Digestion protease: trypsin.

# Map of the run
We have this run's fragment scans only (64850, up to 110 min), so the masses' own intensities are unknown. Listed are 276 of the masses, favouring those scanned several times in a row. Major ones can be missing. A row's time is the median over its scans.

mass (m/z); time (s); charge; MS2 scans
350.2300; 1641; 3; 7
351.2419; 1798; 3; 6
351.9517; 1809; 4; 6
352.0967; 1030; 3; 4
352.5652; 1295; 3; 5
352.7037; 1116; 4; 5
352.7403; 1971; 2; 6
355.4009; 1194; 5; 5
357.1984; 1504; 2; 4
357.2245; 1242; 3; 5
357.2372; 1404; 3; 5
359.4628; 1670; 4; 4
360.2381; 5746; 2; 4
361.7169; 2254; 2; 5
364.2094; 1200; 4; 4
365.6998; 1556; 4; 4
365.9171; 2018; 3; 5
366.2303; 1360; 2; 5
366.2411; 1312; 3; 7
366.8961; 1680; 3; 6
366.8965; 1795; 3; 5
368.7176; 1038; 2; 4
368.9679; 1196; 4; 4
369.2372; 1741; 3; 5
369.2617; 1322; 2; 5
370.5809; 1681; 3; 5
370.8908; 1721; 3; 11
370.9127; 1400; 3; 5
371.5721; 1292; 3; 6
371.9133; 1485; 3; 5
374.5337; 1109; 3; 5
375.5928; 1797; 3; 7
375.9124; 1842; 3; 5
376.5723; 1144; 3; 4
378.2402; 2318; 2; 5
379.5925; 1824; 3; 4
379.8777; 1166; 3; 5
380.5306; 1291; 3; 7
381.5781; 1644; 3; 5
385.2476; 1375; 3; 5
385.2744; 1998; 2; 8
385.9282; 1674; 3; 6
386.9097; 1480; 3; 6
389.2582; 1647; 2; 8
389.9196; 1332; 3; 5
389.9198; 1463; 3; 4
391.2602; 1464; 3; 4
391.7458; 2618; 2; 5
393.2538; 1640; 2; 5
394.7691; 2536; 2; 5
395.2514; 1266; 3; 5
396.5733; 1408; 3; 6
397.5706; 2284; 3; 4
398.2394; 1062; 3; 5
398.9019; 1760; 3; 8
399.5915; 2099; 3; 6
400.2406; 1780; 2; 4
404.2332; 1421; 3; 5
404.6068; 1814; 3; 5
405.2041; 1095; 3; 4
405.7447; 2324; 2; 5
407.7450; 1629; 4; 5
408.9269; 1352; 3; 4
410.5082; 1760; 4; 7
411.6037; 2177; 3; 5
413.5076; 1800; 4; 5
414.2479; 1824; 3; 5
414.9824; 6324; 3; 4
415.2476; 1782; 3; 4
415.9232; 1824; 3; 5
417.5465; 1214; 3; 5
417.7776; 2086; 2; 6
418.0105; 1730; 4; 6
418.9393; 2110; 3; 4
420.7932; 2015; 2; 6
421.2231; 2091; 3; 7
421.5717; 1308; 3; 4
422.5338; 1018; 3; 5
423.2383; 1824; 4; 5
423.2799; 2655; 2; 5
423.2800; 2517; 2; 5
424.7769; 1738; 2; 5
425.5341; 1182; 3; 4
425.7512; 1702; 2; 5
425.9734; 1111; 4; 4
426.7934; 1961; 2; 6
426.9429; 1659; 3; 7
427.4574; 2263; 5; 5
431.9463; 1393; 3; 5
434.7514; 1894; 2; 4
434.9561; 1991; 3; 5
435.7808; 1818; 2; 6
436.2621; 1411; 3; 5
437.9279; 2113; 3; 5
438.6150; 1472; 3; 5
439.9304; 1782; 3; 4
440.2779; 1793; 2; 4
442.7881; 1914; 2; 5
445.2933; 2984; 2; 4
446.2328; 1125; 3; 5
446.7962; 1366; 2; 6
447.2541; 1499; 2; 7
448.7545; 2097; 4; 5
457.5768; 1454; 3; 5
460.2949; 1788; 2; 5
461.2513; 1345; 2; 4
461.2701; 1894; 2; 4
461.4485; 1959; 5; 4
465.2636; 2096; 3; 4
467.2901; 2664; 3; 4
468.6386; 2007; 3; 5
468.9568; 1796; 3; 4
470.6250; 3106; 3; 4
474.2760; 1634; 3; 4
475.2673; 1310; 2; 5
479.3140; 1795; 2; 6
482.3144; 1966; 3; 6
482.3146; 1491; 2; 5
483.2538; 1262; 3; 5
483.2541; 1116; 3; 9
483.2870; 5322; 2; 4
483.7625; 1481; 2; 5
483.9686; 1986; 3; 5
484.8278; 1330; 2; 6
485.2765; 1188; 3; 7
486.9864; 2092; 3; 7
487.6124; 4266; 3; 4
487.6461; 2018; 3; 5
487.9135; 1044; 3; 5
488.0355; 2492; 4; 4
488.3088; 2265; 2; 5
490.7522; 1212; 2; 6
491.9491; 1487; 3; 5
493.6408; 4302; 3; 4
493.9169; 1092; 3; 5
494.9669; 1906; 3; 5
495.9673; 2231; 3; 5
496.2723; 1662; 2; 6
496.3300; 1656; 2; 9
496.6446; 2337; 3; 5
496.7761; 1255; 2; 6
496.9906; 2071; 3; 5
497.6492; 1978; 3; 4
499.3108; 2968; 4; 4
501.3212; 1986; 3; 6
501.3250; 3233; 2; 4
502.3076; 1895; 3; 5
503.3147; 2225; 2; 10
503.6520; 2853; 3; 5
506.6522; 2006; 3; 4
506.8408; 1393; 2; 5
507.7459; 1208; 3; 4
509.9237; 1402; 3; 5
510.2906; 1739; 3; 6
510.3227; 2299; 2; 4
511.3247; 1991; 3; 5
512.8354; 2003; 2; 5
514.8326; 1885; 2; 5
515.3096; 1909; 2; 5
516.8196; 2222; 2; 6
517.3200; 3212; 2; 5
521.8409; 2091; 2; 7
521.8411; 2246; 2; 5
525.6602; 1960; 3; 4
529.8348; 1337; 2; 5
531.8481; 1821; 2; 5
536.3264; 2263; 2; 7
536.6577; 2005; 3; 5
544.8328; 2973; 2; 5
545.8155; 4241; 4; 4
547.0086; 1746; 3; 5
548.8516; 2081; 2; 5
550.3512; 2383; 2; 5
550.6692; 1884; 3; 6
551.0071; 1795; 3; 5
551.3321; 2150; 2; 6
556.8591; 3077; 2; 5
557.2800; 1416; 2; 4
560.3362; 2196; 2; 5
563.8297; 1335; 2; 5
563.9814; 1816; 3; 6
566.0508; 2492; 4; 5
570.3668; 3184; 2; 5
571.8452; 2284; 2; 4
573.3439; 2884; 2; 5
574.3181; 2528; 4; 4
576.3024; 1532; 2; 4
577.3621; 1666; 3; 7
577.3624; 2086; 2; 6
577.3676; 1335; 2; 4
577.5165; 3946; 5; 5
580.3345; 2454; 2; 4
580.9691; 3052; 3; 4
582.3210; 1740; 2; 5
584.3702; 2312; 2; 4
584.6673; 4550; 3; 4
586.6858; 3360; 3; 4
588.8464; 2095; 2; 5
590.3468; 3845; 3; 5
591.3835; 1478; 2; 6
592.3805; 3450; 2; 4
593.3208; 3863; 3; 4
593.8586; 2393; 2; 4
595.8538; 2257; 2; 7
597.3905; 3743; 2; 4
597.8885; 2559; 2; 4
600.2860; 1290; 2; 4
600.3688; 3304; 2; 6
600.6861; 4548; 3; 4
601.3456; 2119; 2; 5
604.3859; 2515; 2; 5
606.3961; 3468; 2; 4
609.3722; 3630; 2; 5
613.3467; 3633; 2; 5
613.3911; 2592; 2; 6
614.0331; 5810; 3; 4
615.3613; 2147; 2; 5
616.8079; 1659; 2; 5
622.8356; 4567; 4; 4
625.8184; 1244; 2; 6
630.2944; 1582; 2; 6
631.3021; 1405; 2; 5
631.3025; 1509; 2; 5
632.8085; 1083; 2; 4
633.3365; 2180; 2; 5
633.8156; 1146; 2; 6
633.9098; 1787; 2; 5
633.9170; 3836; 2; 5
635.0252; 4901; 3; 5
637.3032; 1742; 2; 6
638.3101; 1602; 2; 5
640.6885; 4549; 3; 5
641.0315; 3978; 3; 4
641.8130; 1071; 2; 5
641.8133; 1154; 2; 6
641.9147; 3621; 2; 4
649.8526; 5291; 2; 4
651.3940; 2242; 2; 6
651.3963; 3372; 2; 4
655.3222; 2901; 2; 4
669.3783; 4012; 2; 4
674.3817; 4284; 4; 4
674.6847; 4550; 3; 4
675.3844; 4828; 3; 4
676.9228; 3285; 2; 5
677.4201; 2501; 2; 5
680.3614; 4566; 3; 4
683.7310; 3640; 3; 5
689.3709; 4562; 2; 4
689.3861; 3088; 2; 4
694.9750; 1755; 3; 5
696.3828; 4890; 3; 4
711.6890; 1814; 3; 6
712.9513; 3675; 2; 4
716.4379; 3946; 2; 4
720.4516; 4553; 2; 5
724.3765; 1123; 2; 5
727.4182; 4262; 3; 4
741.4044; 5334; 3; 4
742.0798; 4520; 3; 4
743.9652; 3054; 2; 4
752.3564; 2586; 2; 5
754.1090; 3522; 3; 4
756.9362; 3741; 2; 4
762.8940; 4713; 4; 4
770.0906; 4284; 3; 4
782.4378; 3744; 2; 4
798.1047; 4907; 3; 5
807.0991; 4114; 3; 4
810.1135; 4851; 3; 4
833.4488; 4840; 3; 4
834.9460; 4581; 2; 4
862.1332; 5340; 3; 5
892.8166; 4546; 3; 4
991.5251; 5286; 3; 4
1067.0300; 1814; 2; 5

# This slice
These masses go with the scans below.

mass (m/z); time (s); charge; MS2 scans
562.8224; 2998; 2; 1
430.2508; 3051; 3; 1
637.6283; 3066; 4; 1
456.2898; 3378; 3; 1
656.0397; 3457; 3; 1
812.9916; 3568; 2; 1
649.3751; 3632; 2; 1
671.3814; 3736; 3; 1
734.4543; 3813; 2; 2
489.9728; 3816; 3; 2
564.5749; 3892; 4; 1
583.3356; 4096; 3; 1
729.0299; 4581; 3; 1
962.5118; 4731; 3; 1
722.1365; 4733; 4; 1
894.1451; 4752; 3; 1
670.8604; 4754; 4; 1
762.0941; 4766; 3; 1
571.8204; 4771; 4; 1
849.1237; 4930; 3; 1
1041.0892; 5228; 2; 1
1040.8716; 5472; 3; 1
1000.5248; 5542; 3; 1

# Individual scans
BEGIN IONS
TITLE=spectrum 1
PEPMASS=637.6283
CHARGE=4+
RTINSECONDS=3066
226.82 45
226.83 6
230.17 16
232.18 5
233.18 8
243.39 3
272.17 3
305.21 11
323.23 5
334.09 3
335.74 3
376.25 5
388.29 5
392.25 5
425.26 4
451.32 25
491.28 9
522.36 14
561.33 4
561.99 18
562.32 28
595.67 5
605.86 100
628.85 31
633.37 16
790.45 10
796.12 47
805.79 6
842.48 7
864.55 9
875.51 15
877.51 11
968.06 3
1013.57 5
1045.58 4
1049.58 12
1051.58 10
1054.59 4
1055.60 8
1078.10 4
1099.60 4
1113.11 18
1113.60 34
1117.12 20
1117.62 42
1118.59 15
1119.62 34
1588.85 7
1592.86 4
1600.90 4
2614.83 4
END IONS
Ranked matches:
1) (tmtpro)-SSTLREASK(tmtpro)DTLQAK(tmtpro), probability 0.99
What each peak is: intact tag (305.21) | b1 (392.25) | b5^2 (425.26) | y1 (451.32) | y2 (522.36) | b10^3 (561.99) | b3-H2O (562.32) | b11^3 (595.67) | b12^3 (633.37) | b10^2 (842.48) | y5 (864.55) | b13^2 (1013.57) | b7 (1049.58)

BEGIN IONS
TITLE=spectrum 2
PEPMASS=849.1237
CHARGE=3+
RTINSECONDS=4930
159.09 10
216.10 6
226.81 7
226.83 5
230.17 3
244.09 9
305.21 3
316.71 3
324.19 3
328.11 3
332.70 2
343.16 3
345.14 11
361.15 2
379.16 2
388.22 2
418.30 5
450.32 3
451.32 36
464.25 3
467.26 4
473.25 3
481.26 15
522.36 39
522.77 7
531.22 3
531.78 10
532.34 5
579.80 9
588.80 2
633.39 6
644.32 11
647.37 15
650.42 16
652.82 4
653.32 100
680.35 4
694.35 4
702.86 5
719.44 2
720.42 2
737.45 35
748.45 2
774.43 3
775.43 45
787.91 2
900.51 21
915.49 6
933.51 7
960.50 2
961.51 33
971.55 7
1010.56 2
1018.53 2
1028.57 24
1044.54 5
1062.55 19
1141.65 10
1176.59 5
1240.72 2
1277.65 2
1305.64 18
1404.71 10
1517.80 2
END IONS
Ranked matches:
1) (tmtpro)-LNDQWTNEVIGAYSQAK(tmtpro), probability 0.99
What each peak is: immonium W (159.09) | int TN (216.10) | int DQ (244.09) | intact tag (305.21) | int NEV (343.16) | int TNE (345.14) | int YSQ-H2O (361.15) | int YSQ (379.16) | b1 (418.30) | y1 (451.32) | y2 (522.36) | int DQWT (531.22) | b2 (532.34) | y3-NH3 (633.39) | b3 (647.37) | y3 (650.42) | y4-H2O (719.44) | y4-NH3 (720.42) | y4 (737.45) | b4 (775.43) | y5 (900.51) | a5 (933.51) | b5 (961.51) | y6 (971.55) | y7-H2O (1010.56) | y7 (1028.57) | b6-H2O (1044.54) | b6 (1062.55) | y8 (1141.65) | b7 (1176.59) | y9 (1240.72) | a8 (1277.65) | b8 (1305.64) | b9 (1404.71) | b10 (1517.80)

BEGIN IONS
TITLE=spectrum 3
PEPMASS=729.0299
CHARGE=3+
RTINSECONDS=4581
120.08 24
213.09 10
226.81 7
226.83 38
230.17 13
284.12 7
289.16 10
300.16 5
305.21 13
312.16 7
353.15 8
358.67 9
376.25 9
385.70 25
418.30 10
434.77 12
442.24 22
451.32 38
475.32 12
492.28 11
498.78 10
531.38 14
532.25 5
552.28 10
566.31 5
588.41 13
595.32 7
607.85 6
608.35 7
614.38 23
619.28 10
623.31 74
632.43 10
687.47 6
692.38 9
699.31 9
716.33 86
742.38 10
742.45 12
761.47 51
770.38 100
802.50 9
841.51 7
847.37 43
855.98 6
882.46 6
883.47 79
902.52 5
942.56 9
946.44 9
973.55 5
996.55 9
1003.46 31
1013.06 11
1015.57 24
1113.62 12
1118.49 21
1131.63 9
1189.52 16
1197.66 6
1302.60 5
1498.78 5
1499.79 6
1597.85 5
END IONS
Ranked matches:
1) (tmtpro)-SC(cam)AFLIADGVMPSNENR, probability 0.99
What each peak is: immonium F (120.08) | y2 (289.16) | int IAD (300.16) | intact tag (305.21) | y6^2 (358.67) | y4 (532.25) | b2 (552.28) | a3 (595.32) | y5 (619.28) | b3 (623.31) | y6-NH3 (699.31) | y6 (716.33) | a4 (742.38) | b4 (770.38) | y7 (847.37) | b5 (883.47) | y8 (946.44) | b6 (996.55) | y9 (1003.46) | y10 (1118.49) | y11 (1189.52) | y12 (1302.60)
Looks chimeric with: (tmtpro)-AVLVDSVVDDK(tmtpro)FNR [z=3] - b2 (475.32) | b3 (588.41) | b4 (687.47) | b5 (802.50) | y7 (1197.66) | y10 (1498.78) | y11 (1597.85)

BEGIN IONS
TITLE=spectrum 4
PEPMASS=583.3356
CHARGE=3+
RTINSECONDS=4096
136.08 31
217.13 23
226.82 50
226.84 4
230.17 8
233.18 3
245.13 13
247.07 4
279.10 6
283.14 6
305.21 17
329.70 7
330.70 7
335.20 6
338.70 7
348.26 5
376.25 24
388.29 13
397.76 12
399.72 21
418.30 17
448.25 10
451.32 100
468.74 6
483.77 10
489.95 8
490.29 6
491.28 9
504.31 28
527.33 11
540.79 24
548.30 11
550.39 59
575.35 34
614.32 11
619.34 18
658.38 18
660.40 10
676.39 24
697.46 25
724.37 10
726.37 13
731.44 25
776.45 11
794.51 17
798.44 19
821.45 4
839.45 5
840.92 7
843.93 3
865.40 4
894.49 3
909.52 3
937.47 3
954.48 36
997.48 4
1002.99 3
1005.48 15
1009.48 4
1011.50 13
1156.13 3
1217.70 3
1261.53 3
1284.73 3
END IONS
Ranked matches:
1) (tmtpro)-AQATYDPFVK(tmtpro), probability 0.99
What each peak is: immonium Y (136.08) | int PF-CO (217.13) | int PF (245.13) | int YD (279.10) | intact tag (305.21) | a1 (348.26) | b1 (376.25) | y4^2 (397.76) | y1 (451.32) | b2 (504.31) | y2 (550.39) | b3 (575.35) | b4-H2O (658.38) | b4 (676.39) | y3 (697.46) | y4 (794.51) | b5-H2O (821.45) | b5 (839.45) | b6 (954.48)

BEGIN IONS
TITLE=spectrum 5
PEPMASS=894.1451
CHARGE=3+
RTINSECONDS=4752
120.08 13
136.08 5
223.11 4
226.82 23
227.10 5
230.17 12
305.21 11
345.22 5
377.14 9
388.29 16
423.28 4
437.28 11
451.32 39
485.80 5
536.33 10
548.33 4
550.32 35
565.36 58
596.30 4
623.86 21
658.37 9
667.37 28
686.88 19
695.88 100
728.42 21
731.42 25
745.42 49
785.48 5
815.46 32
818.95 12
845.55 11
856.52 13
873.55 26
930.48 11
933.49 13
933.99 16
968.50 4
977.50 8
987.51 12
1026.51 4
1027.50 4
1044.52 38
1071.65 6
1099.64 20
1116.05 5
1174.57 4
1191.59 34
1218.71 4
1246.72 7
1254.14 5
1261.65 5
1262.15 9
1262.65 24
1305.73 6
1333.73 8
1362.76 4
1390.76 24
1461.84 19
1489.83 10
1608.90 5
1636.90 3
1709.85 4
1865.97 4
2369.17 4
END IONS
Ranked matches:
1) (tmtpro)-RVELAPEFSGVFGGDSYNK(tmtpro), probability 0.99
What each peak is: immonium F (120.08) | immonium Y (136.08) | int PE (227.10) | intact tag (305.21) | b3^2 (345.22) | int FGGD (377.14) | b5^2 (437.28) | y1 (451.32) | b6^2 (485.80) | y2-NH3 (548.33) | b7^2 (550.32) | y2 (565.36) | y8^2 (596.30) | b8^2 (623.86) | b9-H2O^2 (658.37) | b9^2 (667.37) | b10-H2O^2 (686.88) | b10^2 (695.88) | y3 (728.42) | b11^2 (745.42) | b4-NH3 (785.48) | y4 (815.46) | b12^2 (818.95) | a5 (845.55) | b5-NH3 (856.52) | b5 (873.55) | y5 (930.48) | b15^2 (933.49) | b15^2 isotope (933.99) | y6 (987.51) | y7-H2O (1026.51) | y7-NH3 (1027.50) | y7 (1044.52) | a7 (1071.65) | b7 (1099.64) | y8-NH3 (1174.57) | y8 (1191.59) | a8 (1218.71) | b8 (1246.72) | b9 (1333.73) | a10 (1362.76) | b10 (1390.76) | a11 (1461.84) | b11 (1489.83) | a12 (1608.90) | b12 (1636.90) | b15 (1865.97)

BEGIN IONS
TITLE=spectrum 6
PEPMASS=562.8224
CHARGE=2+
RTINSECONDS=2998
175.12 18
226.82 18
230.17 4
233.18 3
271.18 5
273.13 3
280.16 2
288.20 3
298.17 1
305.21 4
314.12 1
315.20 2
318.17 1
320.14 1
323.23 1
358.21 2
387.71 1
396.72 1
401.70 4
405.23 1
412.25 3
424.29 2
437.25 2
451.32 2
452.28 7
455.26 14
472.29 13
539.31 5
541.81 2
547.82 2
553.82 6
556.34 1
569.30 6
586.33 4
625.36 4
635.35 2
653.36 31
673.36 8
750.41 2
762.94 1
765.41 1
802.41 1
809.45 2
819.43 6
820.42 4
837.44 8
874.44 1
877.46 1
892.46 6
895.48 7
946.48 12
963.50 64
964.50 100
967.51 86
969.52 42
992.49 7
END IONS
Ranked matches:
1) (tmtpro)-FSNPSLR, probability 0.99
What each peak is: y1 (175.12) | y2-NH3 (271.18) | int PSL-H2O (280.16) | y2 (288.20) | int PSL (298.17) | intact tag (305.21) | y3-NH3 (358.21) | a1 (424.29) | b1 (452.28) | y4-NH3 (455.26) | y4 (472.29) | b2 (539.31) | parent-H2O^2 (553.82) | y5-NH3 (569.30) | y5 (586.33) | a3 (625.36) | b3-H2O (635.35) | b3 (653.36) | y6 (673.36) | b4 (750.41) | a5 (809.45) | b5-H2O (819.43) | b5 (837.44)

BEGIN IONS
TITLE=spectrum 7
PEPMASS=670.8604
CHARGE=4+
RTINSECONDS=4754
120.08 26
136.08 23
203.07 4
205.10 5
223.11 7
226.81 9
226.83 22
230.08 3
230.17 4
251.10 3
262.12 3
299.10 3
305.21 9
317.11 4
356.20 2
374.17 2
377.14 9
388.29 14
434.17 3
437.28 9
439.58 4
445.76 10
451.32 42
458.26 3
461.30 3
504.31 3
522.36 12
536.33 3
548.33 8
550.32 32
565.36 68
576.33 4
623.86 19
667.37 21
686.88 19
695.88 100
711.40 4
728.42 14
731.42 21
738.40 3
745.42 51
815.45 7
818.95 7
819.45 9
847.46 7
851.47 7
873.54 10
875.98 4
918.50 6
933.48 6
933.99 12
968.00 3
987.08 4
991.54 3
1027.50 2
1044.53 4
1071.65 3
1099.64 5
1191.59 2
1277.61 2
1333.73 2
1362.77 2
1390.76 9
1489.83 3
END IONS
Same neutral mass as scan 5, in a different charge state and at about the same time. The peaks in common include scan 5's b12^2, b15^2, y1, y2, y3, y4, y7 and y8.
Ranked matches:
1) (tmtpro)-RVELAPEFSGVFGGDSYNK(tmtpro), probability 0.99
What each peak is: immonium F (120.08) | immonium Y (136.08) | int DS (203.07) | int FG (205.10) | int SY-CO (223.11) | int GGD (230.08) | int SY (251.10) | int FGG (262.12) | intact tag (305.21) | int GGDS (317.11) | y3-NH3^2 (356.20) | int PEF (374.17) | int FGGD (377.14) | b5^2 (437.28) | y1 (451.32) | y2-NH3 (548.33) | b7^2 (550.32) | y2 (565.36) | b8^2 (623.86) | b9^2 (667.37) | b10-H2O^2 (686.88) | b10^2 (695.88) | y3-NH3 (711.40) | y3 (728.42) | b11^2 (745.42) | y4 (815.45) | b12^2 (818.95) | b12^2 isotope (819.45) | b13^2 (847.46) | b5 (873.54) | b14^2 (875.98) | b15^2 (933.48) | b15^2 isotope (933.99) | b16-H2O^2 (968.00) | y7-NH3 (1027.50) | y7 (1044.53) | a7 (1071.65) | b7 (1099.64) | y8 (1191.59) | a10 (1362.77) | b10 (1390.76) | b11 (1489.83)

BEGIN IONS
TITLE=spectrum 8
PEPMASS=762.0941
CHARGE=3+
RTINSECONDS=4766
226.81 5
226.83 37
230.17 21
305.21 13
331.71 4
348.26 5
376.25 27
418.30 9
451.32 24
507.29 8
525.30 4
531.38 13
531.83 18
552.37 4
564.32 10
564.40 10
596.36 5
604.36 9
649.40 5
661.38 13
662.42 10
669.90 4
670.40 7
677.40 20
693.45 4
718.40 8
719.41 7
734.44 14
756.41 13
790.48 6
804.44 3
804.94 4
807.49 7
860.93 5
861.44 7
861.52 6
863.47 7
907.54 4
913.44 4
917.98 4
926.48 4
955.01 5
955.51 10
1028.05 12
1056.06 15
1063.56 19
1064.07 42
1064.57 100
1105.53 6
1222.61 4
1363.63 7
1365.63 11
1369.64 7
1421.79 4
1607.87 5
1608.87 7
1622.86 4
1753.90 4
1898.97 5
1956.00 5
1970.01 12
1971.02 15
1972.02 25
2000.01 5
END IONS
Ranked matches:
1) (tmtpro)-AMGIWTEEVRNEIK(tmtpro), probability 0.99
What each peak is: intact tag (305.21) | a1 (348.26) | b1 (376.25) | y1 (451.32) | b2 (507.29) | y6^2 (531.83) | b3 (564.32) | y2 (564.40) | y7^2 (596.36) | a4 (649.40) | b4 (677.40) | y3 (693.45) | y10^2 (804.44) | y10^2 isotope (804.94) | y4 (807.49) | b12^2 (860.93) | b12^2 isotope (861.44) | b5 (863.47) | y13^2 (955.01) | y13^2 isotope (955.51) | b8 (1222.61) | y9 (1421.79) | y10 (1607.87) | y10 isotope (1608.87)

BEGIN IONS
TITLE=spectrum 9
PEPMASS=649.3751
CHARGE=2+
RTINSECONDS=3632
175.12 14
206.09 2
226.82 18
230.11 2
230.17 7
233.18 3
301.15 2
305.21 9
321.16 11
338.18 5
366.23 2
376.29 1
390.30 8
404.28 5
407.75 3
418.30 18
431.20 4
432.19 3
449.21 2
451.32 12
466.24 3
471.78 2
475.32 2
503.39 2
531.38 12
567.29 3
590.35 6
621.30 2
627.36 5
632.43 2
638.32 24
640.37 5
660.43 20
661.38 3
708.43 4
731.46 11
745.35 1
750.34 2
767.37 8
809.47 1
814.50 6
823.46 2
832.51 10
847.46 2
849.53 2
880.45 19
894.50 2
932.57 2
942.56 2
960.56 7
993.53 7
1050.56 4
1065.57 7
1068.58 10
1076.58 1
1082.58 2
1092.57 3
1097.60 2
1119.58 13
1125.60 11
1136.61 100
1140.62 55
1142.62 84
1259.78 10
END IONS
Ranked matches:
1) (tmtpro)-LLEATQYR, probability 0.99
What each peak is: y1 (175.12) | int ATQ (301.15) | intact tag (305.21) | y2-NH3 (321.16) | y2 (338.18) | a1 (390.30) | b1 (418.30) | y3-NH3 (449.21) | y3 (466.24) | a2 (503.39) | b2 (531.38) | y4 (567.29) | y5-NH3 (621.30) | a3 (632.43) | y5 (638.32) | parent-H2O^2 (640.37) | b3 (660.43) | b4 (731.46) | y6-NH3 (750.34) | y6 (767.37) | b5-H2O (814.50) | b5 (832.51) | y7 (880.45) | a6 (932.57) | b6-H2O (942.56) | b6 (960.56)

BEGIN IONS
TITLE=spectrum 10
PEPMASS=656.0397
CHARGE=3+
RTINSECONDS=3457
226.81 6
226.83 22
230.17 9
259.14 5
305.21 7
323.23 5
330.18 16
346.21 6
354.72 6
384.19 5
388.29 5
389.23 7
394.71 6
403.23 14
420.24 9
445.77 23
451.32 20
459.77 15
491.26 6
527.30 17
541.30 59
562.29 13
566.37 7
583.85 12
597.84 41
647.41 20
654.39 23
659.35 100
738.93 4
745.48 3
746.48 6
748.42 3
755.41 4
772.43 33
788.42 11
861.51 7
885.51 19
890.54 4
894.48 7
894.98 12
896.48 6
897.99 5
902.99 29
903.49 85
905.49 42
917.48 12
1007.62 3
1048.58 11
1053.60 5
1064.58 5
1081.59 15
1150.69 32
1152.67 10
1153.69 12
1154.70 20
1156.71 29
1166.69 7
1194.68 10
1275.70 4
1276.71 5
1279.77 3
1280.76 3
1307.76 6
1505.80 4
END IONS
Ranked matches:
1) (tmtpro)-RTENLYILPASQTR, probability 0.99
What each peak is: y2-NH3 (259.14) | intact tag (305.21) | y6^2 (330.18) | b3^2 (346.21) | int PASQ (384.19) | b4-NH3^2 (394.71) | b4^2 (403.23) | b5^2 (459.77) | y4 (491.26) | b6^2 (541.30) | y5 (562.29) | b7^2 (597.84) | b8^2 (654.39) | y6 (659.35) | y7-NH3 (755.41) | y7 (772.43) | b4-NH3 (788.42) | y8 (885.51) | y9 (1048.58) | a6 (1053.60) | b6-NH3 (1064.58) | b6 (1081.59) | a7 (1166.69) | b7 (1194.68) | y11 (1275.70) | y11 isotope (1276.71) | a8 (1279.77) | a8 isotope (1280.76) | b8 (1307.76) | y13 (1505.80)

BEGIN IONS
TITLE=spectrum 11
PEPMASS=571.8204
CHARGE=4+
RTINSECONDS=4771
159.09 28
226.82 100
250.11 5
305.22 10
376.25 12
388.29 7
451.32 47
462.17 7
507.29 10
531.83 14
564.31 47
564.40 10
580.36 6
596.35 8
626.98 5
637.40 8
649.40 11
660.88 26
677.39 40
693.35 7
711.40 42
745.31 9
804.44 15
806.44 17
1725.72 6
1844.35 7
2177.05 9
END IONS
The same neutral mass as scan 8, in a different charge state and at about the same time. Shared peaks include scan 8's b2, b3, b4, y1, y2, y6^2, y7^2 and y10^2.
Ranked matches:
1) (tmtpro)-AMGIWTEEVRNEIK(tmtpro), probability 0.99
What each peak is: immonium W (159.09) | intact tag (305.22) | b1 (376.25) | y1 (451.32) | b2 (507.29) | y6^2 (531.83) | b3 (564.31) | y2 (564.40) | y7^2 (596.35) | a4 (649.40) | y8^2 (660.88) | b4 (677.39) | y9^2 (711.40) | y10^2 (804.44)

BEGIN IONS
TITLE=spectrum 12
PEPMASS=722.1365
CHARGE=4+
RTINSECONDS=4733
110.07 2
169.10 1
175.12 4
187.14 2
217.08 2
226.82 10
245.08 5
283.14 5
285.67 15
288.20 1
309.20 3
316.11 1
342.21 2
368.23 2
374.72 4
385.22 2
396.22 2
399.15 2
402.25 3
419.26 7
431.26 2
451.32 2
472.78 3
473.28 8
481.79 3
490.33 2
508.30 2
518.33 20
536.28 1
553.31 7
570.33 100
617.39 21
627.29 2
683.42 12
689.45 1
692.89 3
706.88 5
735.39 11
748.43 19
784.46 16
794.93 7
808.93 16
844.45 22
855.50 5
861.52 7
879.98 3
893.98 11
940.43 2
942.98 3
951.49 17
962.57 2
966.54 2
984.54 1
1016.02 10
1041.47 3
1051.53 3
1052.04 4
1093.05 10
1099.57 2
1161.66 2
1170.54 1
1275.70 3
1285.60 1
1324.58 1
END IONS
Ranked matches:
1) (tmtpro)-NVVMITAQNHGFAVDEATLPANLR, probability 0.99
What each peak is: immonium H (110.07) | int PA (169.10) | y1 (175.12) | int DE-CO (217.08) | int DE (245.08) | int PAN (283.14) | y5^2 (285.67) | y2 (288.20) | int DEA (316.11) | y6^2 (342.21) | y3-NH3 (385.22) | int LPAN (396.22) | y3 (402.25) | b1 (419.26) | y4 (473.28) | a2 (490.33) | b2 (518.33) | y5-NH3 (553.31) | y5 (570.33) | b3 (617.39) | y6 (683.42) | b10^2 (706.88) | b11^2 (735.39) | b4 (748.43) | y7 (784.46) | b12^2 (808.93) | b13^2 (844.45) | y8 (855.50) | b5 (861.52) | b14^2 (893.98) | b15-NH3^2 (942.98) | b15^2 (951.49) | b6 (962.57) | y9-H2O (966.54) | y9 (984.54) | b16^2 (1016.02) | b17^2 (1051.53) | b17^2 isotope (1052.04) | b18-H2O^2 (1093.05) | y10 (1099.57) | b8 (1161.66) | b9 (1275.70)

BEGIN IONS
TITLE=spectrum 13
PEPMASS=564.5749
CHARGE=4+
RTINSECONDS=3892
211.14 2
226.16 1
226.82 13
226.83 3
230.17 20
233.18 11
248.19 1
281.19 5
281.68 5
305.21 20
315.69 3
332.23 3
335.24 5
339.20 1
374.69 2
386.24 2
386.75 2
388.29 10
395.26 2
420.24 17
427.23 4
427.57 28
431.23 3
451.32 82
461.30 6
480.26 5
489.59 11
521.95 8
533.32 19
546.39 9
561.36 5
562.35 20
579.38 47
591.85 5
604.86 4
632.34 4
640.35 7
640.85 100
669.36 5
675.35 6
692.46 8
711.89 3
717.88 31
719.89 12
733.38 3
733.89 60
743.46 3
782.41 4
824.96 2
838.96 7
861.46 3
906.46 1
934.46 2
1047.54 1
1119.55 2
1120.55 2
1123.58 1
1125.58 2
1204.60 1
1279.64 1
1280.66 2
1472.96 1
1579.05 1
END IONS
Ranked matches:
1) (tmtpro)-DLPIHREDWPIQK(tmtpro), probability 0.99
What each peak is: int LP (211.14) | y1^2 (226.16) | y2-NH3^2 (281.68) | intact tag (305.21) | int PIQ (339.20) | y4-NH3^2 (386.75) | y4^2 (395.26) | b1 (420.24) | b8^3 (427.57) | y1 (451.32) | b9^3 (489.59) | b10^3 (521.95) | b2 (533.32) | y2-NH3 (562.35) | y2 (579.38) | b8-NH3^2 (632.34) | b8^2 (640.85) | y3 (692.46) | b9^2 (733.89) | b4 (743.46) | b10^2 (782.41) | b11^2 (838.96)

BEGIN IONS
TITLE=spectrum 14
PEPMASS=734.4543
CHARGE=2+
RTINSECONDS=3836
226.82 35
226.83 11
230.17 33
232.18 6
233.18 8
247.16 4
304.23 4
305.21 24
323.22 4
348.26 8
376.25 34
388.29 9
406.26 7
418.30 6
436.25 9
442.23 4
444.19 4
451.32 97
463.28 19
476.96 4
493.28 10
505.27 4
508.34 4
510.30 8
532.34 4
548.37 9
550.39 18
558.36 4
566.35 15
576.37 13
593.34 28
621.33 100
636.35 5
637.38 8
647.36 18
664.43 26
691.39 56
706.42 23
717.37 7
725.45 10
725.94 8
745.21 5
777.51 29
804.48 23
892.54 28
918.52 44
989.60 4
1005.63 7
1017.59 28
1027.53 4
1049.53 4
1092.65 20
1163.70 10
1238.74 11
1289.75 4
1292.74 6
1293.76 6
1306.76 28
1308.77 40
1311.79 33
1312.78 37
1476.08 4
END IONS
Ranked matches:
1) (tmtpro)-ASIDLNVK(tmtpro), probability 0.99
What each peak is: intact tag (305.21) | a1 (348.26) | b1 (376.25) | int DLNV (442.23) | y1 (451.32) | b2 (463.28) | a3 (548.37) | y2 (550.39) | b3-H2O (558.36) | b3 (576.37) | y3 (664.43) | b4 (691.39) | parent-H2O^2 (725.45) | parent-NH3^2 (725.94) | y4 (777.51) | b5 (804.48) | y5 (892.54) | b6 (918.52) | y6 (1005.63) | b7 (1017.59) | y7 (1092.65)

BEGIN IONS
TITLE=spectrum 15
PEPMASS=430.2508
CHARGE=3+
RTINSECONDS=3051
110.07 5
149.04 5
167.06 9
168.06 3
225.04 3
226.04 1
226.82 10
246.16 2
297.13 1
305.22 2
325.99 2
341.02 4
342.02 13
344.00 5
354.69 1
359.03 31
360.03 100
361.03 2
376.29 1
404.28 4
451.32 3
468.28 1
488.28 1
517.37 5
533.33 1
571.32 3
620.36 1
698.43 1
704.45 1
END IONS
Ranked matches:
1) (tmtpro)-VLHM(ox)LEAR, probability 0.90
What each peak is: immonium H (110.07) | y2 (246.16) | intact tag (305.22) | a1 (376.29) | b1 (404.28) | y4 (488.28) | b2 (517.37) | y5-CH4SO (571.32)

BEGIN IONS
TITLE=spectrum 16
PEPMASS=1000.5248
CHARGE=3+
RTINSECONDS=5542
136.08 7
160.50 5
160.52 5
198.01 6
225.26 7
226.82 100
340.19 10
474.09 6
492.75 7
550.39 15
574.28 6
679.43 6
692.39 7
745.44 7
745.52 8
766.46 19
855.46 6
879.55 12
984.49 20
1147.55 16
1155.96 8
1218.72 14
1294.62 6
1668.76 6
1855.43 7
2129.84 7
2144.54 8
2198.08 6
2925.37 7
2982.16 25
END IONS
Ranked matches:
1) (tmtpro)-VSGGSYEYFEGMGLPELISEVK(tmtpro), probability 0.99
What each peak is: immonium Y (136.08) | int LPE (340.19) | y2 (550.39) | y3 (679.43) | b5 (692.39) | y4 (766.46) | y5 (879.55) | b7 (984.49) | b8 (1147.55) | y8 (1218.72) | b9 (1294.62) | b13 (1668.76)

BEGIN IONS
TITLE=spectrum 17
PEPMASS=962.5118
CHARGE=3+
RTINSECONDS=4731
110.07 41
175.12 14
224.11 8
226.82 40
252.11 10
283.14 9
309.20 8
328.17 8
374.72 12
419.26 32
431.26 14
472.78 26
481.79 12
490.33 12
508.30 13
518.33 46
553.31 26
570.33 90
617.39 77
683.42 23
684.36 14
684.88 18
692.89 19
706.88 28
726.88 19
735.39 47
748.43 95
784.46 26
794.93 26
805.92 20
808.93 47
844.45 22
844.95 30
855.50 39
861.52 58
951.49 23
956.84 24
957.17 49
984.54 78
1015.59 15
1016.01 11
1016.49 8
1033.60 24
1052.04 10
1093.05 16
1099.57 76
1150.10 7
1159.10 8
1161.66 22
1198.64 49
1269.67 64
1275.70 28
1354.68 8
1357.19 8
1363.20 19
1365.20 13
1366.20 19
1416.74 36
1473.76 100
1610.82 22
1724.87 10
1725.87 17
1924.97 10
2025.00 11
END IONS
The same neutral mass as scan 12, in a different charge state and at about the same time. Recurring here: scan 12's b16^2, y1, y5, y6, y7, y8, y9 and y10.
Ranked matches:
1) (tmtpro)-NVVMITAQNHGFAVDEATLPANLR, probability 0.99
What each peak is: immonium H (110.07) | y1 (175.12) | int NH-CO (224.11) | int NH (252.11) | int PAN (283.14) | b1 (419.26) | a2 (490.33) | b2 (518.33) | y5-NH3 (553.31) | y5 (570.33) | b3 (617.39) | y6 (683.42) | b10^2 (706.88) | b11-NH3^2 (726.88) | b11^2 (735.39) | b4 (748.43) | y7 (784.46) | y15^2 (805.92) | b12^2 (808.93) | b13^2 (844.45) | b13^2 isotope (844.95) | y8 (855.50) | b5 (861.52) | b15^2 (951.49) | parent-NH3^3 (956.84) | parent-NH3^3 isotope (957.17) | y9 (984.54) | b7-H2O (1015.59) | b16^2 (1016.01) | b7 (1033.60) | b18-H2O^2 (1093.05) | y10 (1099.57) | b8 (1161.66) | y11 (1198.64) | y12 (1269.67) | b9 (1275.70) | y13 (1416.74) | y14 (1473.76) | y15 (1610.82) | y16 (1724.87) | y16 isotope (1725.87) | y19 (2025.00)

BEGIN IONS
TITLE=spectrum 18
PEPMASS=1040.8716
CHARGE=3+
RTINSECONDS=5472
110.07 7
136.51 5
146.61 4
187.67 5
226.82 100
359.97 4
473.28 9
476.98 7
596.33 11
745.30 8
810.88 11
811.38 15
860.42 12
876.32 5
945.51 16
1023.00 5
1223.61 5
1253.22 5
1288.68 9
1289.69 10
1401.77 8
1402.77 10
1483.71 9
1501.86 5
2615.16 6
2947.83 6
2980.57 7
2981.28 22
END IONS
Ranked matches:
1) (tmtpro)-QYPGATSVDMEHVIETIPFLDQAVR, probability 0.90
What each peak is: immonium H (110.07) | y4 (473.28) | b2 (596.33) | b12^2 (810.88) | b12^2 isotope (811.38) | b13^2 (860.42) | y8 (945.51) | b16-H2O^2 (1023.00) | b9 (1223.61) | y11 (1288.68) | y11 isotope (1289.69) | y12 (1401.77) | y12 isotope (1402.77) | b11 (1483.71)

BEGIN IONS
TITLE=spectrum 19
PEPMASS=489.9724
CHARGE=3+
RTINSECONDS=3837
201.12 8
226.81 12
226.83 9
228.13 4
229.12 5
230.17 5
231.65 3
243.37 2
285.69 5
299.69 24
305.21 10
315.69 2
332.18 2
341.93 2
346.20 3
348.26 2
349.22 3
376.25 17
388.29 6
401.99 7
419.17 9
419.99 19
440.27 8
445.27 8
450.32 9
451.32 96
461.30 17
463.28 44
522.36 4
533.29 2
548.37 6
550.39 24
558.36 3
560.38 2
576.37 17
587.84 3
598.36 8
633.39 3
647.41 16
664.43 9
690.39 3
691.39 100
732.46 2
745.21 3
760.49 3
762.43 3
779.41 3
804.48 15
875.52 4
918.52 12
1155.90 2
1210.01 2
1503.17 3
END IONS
Same neutral mass as scan 14, in a different charge state and at about the same time. Shared peaks include scan 14's b2, b3, b4, b5, b6, y1, y2 and y3.
Ranked matches:
1) (tmtpro)-ASIDLNVK(tmtpro), probability 0.99
What each peak is: int SI (201.12) | int LN (228.13) | int ID (229.12) | intact tag (305.21) | a1 (348.26) | b1 (376.25) | b2-H2O (445.27) | y1 (451.32) | b2 (463.28) | a3 (548.37) | y2 (550.39) | b3-H2O (558.36) | b3 (576.37) | y3-NH3 (647.41) | y3 (664.43) | b4 (691.39) | y4-NH3 (760.49) | b5 (804.48) | y5-NH3 (875.52) | b6 (918.52)

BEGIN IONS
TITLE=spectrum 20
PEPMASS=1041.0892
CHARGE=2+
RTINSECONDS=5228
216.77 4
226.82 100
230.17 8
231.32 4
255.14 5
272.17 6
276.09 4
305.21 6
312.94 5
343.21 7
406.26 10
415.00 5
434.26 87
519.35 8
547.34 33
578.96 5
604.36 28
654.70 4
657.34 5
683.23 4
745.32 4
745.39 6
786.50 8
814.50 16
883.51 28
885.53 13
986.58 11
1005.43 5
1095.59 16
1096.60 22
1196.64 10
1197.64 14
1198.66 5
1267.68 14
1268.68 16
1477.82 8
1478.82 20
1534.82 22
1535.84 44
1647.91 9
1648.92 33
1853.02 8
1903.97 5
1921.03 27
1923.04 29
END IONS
Ranked matches:
1) (tmtpro)-EIGPIATPDLIQWAPR, probability 0.99
What each peak is: y2-NH3 (255.14) | y2 (272.17) | intact tag (305.21) | y3 (343.21) | a1 (406.26) | b1 (434.26) | a2 (519.35) | b2 (547.34) | b3 (604.36) | y5 (657.34) | a5 (786.50) | b5 (814.50) | y7 (883.51) | b6 (885.53) | b7 (986.58) | y9 (1095.59) | y10 (1196.64) | y10 isotope (1197.64) | b9 (1198.66) | y11 (1267.68) | y11 isotope (1268.68) | y13 (1477.82) | y14 (1534.82) | y15 (1647.91)

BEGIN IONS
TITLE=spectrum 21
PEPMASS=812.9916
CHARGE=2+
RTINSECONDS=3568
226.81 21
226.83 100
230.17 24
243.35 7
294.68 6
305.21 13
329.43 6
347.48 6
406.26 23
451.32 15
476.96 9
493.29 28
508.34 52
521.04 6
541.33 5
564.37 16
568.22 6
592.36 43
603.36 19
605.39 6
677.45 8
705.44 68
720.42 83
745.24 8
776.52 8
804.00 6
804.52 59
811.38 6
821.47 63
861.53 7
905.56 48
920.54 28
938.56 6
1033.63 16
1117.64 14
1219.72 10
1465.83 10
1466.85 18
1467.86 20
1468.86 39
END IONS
Ranked matches:
1) (tmtpro)-TSVLVTPDGK(tmtpro), probability 0.99
What each peak is: intact tag (305.21) | b1 (406.26) | y1 (451.32) | b2 (493.29) | y2 (508.34) | a3 (564.37) | b3 (592.36) | a4 (677.45) | b4 (705.44) | y4 (720.42) | a5 (776.52) | parent-H2O^2 (804.00) | b5 (804.52) | y5 (821.47) | b6 (905.56) | y6 (920.54) | y7 (1033.63) | b8 (1117.64) | y9 (1219.72)

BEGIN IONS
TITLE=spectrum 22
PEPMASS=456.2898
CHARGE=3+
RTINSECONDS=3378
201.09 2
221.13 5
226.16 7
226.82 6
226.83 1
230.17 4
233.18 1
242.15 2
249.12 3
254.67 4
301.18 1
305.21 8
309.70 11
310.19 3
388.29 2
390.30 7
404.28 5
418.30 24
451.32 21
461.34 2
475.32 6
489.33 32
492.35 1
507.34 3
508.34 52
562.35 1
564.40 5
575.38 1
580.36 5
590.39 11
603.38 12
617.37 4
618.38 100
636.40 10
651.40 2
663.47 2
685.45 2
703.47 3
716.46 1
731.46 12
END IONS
Ranked matches:
1) (tmtpro)-IAEIQGK(tmtpro), probability 0.95
What each peak is: int AE (201.09) | y1^2 (226.16) | int IQ (242.15) | y2^2 (254.67) | intact tag (305.21) | y3-NH3^2 (310.19) | a1 (390.30) | b1 (418.30) | y1 (451.32) | a2 (461.34) | b2 (489.33) | y2 (508.34) | a3 (590.39) | b3 (618.38) | y3 (636.40) | a4 (703.47) | b4 (731.46)

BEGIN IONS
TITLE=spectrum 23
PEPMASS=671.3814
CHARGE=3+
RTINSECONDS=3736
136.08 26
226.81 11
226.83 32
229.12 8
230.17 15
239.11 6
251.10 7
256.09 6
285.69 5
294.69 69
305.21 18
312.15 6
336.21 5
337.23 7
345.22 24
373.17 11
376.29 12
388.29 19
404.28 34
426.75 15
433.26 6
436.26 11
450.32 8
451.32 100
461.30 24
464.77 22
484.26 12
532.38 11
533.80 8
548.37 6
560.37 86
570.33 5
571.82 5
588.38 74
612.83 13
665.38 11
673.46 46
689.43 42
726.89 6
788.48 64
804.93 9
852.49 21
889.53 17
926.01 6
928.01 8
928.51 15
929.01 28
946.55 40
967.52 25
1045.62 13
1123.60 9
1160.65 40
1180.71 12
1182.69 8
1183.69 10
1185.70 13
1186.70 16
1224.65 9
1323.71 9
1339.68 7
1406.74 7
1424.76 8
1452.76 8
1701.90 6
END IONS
Ranked matches:
1) (tmtpro)-VGVIDTGVDYTHK(tmtpro), probability 0.99
What each peak is: immonium Y (136.08) | int ID (229.12) | int TH (239.11) | y2^2 (294.69) | intact tag (305.21) | y3-H2O^2 (336.21) | y3^2 (345.22) | int DTGV (373.17) | a1 (376.29) | b1 (404.28) | y4^2 (426.75) | y1 (451.32) | b2 (461.30) | y5^2 (484.26) | a3 (532.38) | y6^2 (533.80) | b3 (560.37) | y2 (588.38) | y8^2 (612.83) | parent-H2O^3 (665.38) | b4 (673.46) | y3 (689.43) | y10^2 (726.89) | b5 (788.48) | y12^2 (804.93) | y4 (852.49) | b6 (889.53) | b7 (946.55) | y5 (967.52) | b8 (1045.62) | y7 (1123.60) | b9 (1160.65) | y8 (1224.65) | b10 (1323.71) | y9 (1339.68) | b11-H2O (1406.74) | b11 (1424.76) | y10 (1452.76)

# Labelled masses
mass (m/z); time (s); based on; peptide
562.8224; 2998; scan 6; (tmtpro)-FSNPSLR
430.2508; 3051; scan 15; (tmtpro)-VLHM(ox)LEAR
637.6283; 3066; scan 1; (tmtpro)-SSTLREASK(tmtpro)DTLQAK(tmtpro)
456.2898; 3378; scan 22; (tmtpro)-IAEIQGK(tmtpro)
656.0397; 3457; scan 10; (tmtpro)-RTENLYILPASQTR
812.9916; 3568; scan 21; (tmtpro)-TSVLVTPDGK(tmtpro)
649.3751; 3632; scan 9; (tmtpro)-LLEATQYR
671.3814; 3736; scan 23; (tmtpro)-VGVIDTGVDYTHK(tmtpro)
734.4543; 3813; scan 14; (tmtpro)-ASIDLNVK(tmtpro)
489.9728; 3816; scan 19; (tmtpro)-ASIDLNVK(tmtpro)
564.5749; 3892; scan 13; (tmtpro)-DLPIHREDWPIQK(tmtpro)
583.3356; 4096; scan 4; (tmtpro)-AQATYDPFVK(tmtpro)
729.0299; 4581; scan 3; (tmtpro)-SC(cam)AFLIADGVMPSNENR
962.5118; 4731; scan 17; (tmtpro)-NVVMITAQNHGFAVDEATLPANLR
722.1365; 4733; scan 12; (tmtpro)-NVVMITAQNHGFAVDEATLPANLR
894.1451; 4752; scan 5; (tmtpro)-RVELAPEFSGVFGGDSYNK(tmtpro)
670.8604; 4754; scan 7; (tmtpro)-RVELAPEFSGVFGGDSYNK(tmtpro)
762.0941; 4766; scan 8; (tmtpro)-AMGIWTEEVRNEIK(tmtpro)
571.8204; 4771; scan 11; (tmtpro)-AMGIWTEEVRNEIK(tmtpro)
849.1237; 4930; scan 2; (tmtpro)-LNDQWTNEVIGAYSQAK(tmtpro)
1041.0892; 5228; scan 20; (tmtpro)-EIGPIATPDLIQWAPR
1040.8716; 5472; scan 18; (tmtpro)-QYPGATSVDMEHVIETIPFLDQAVR
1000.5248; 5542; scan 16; (tmtpro)-VSGGSYEYFEGMGLPELISEVK(tmtpro)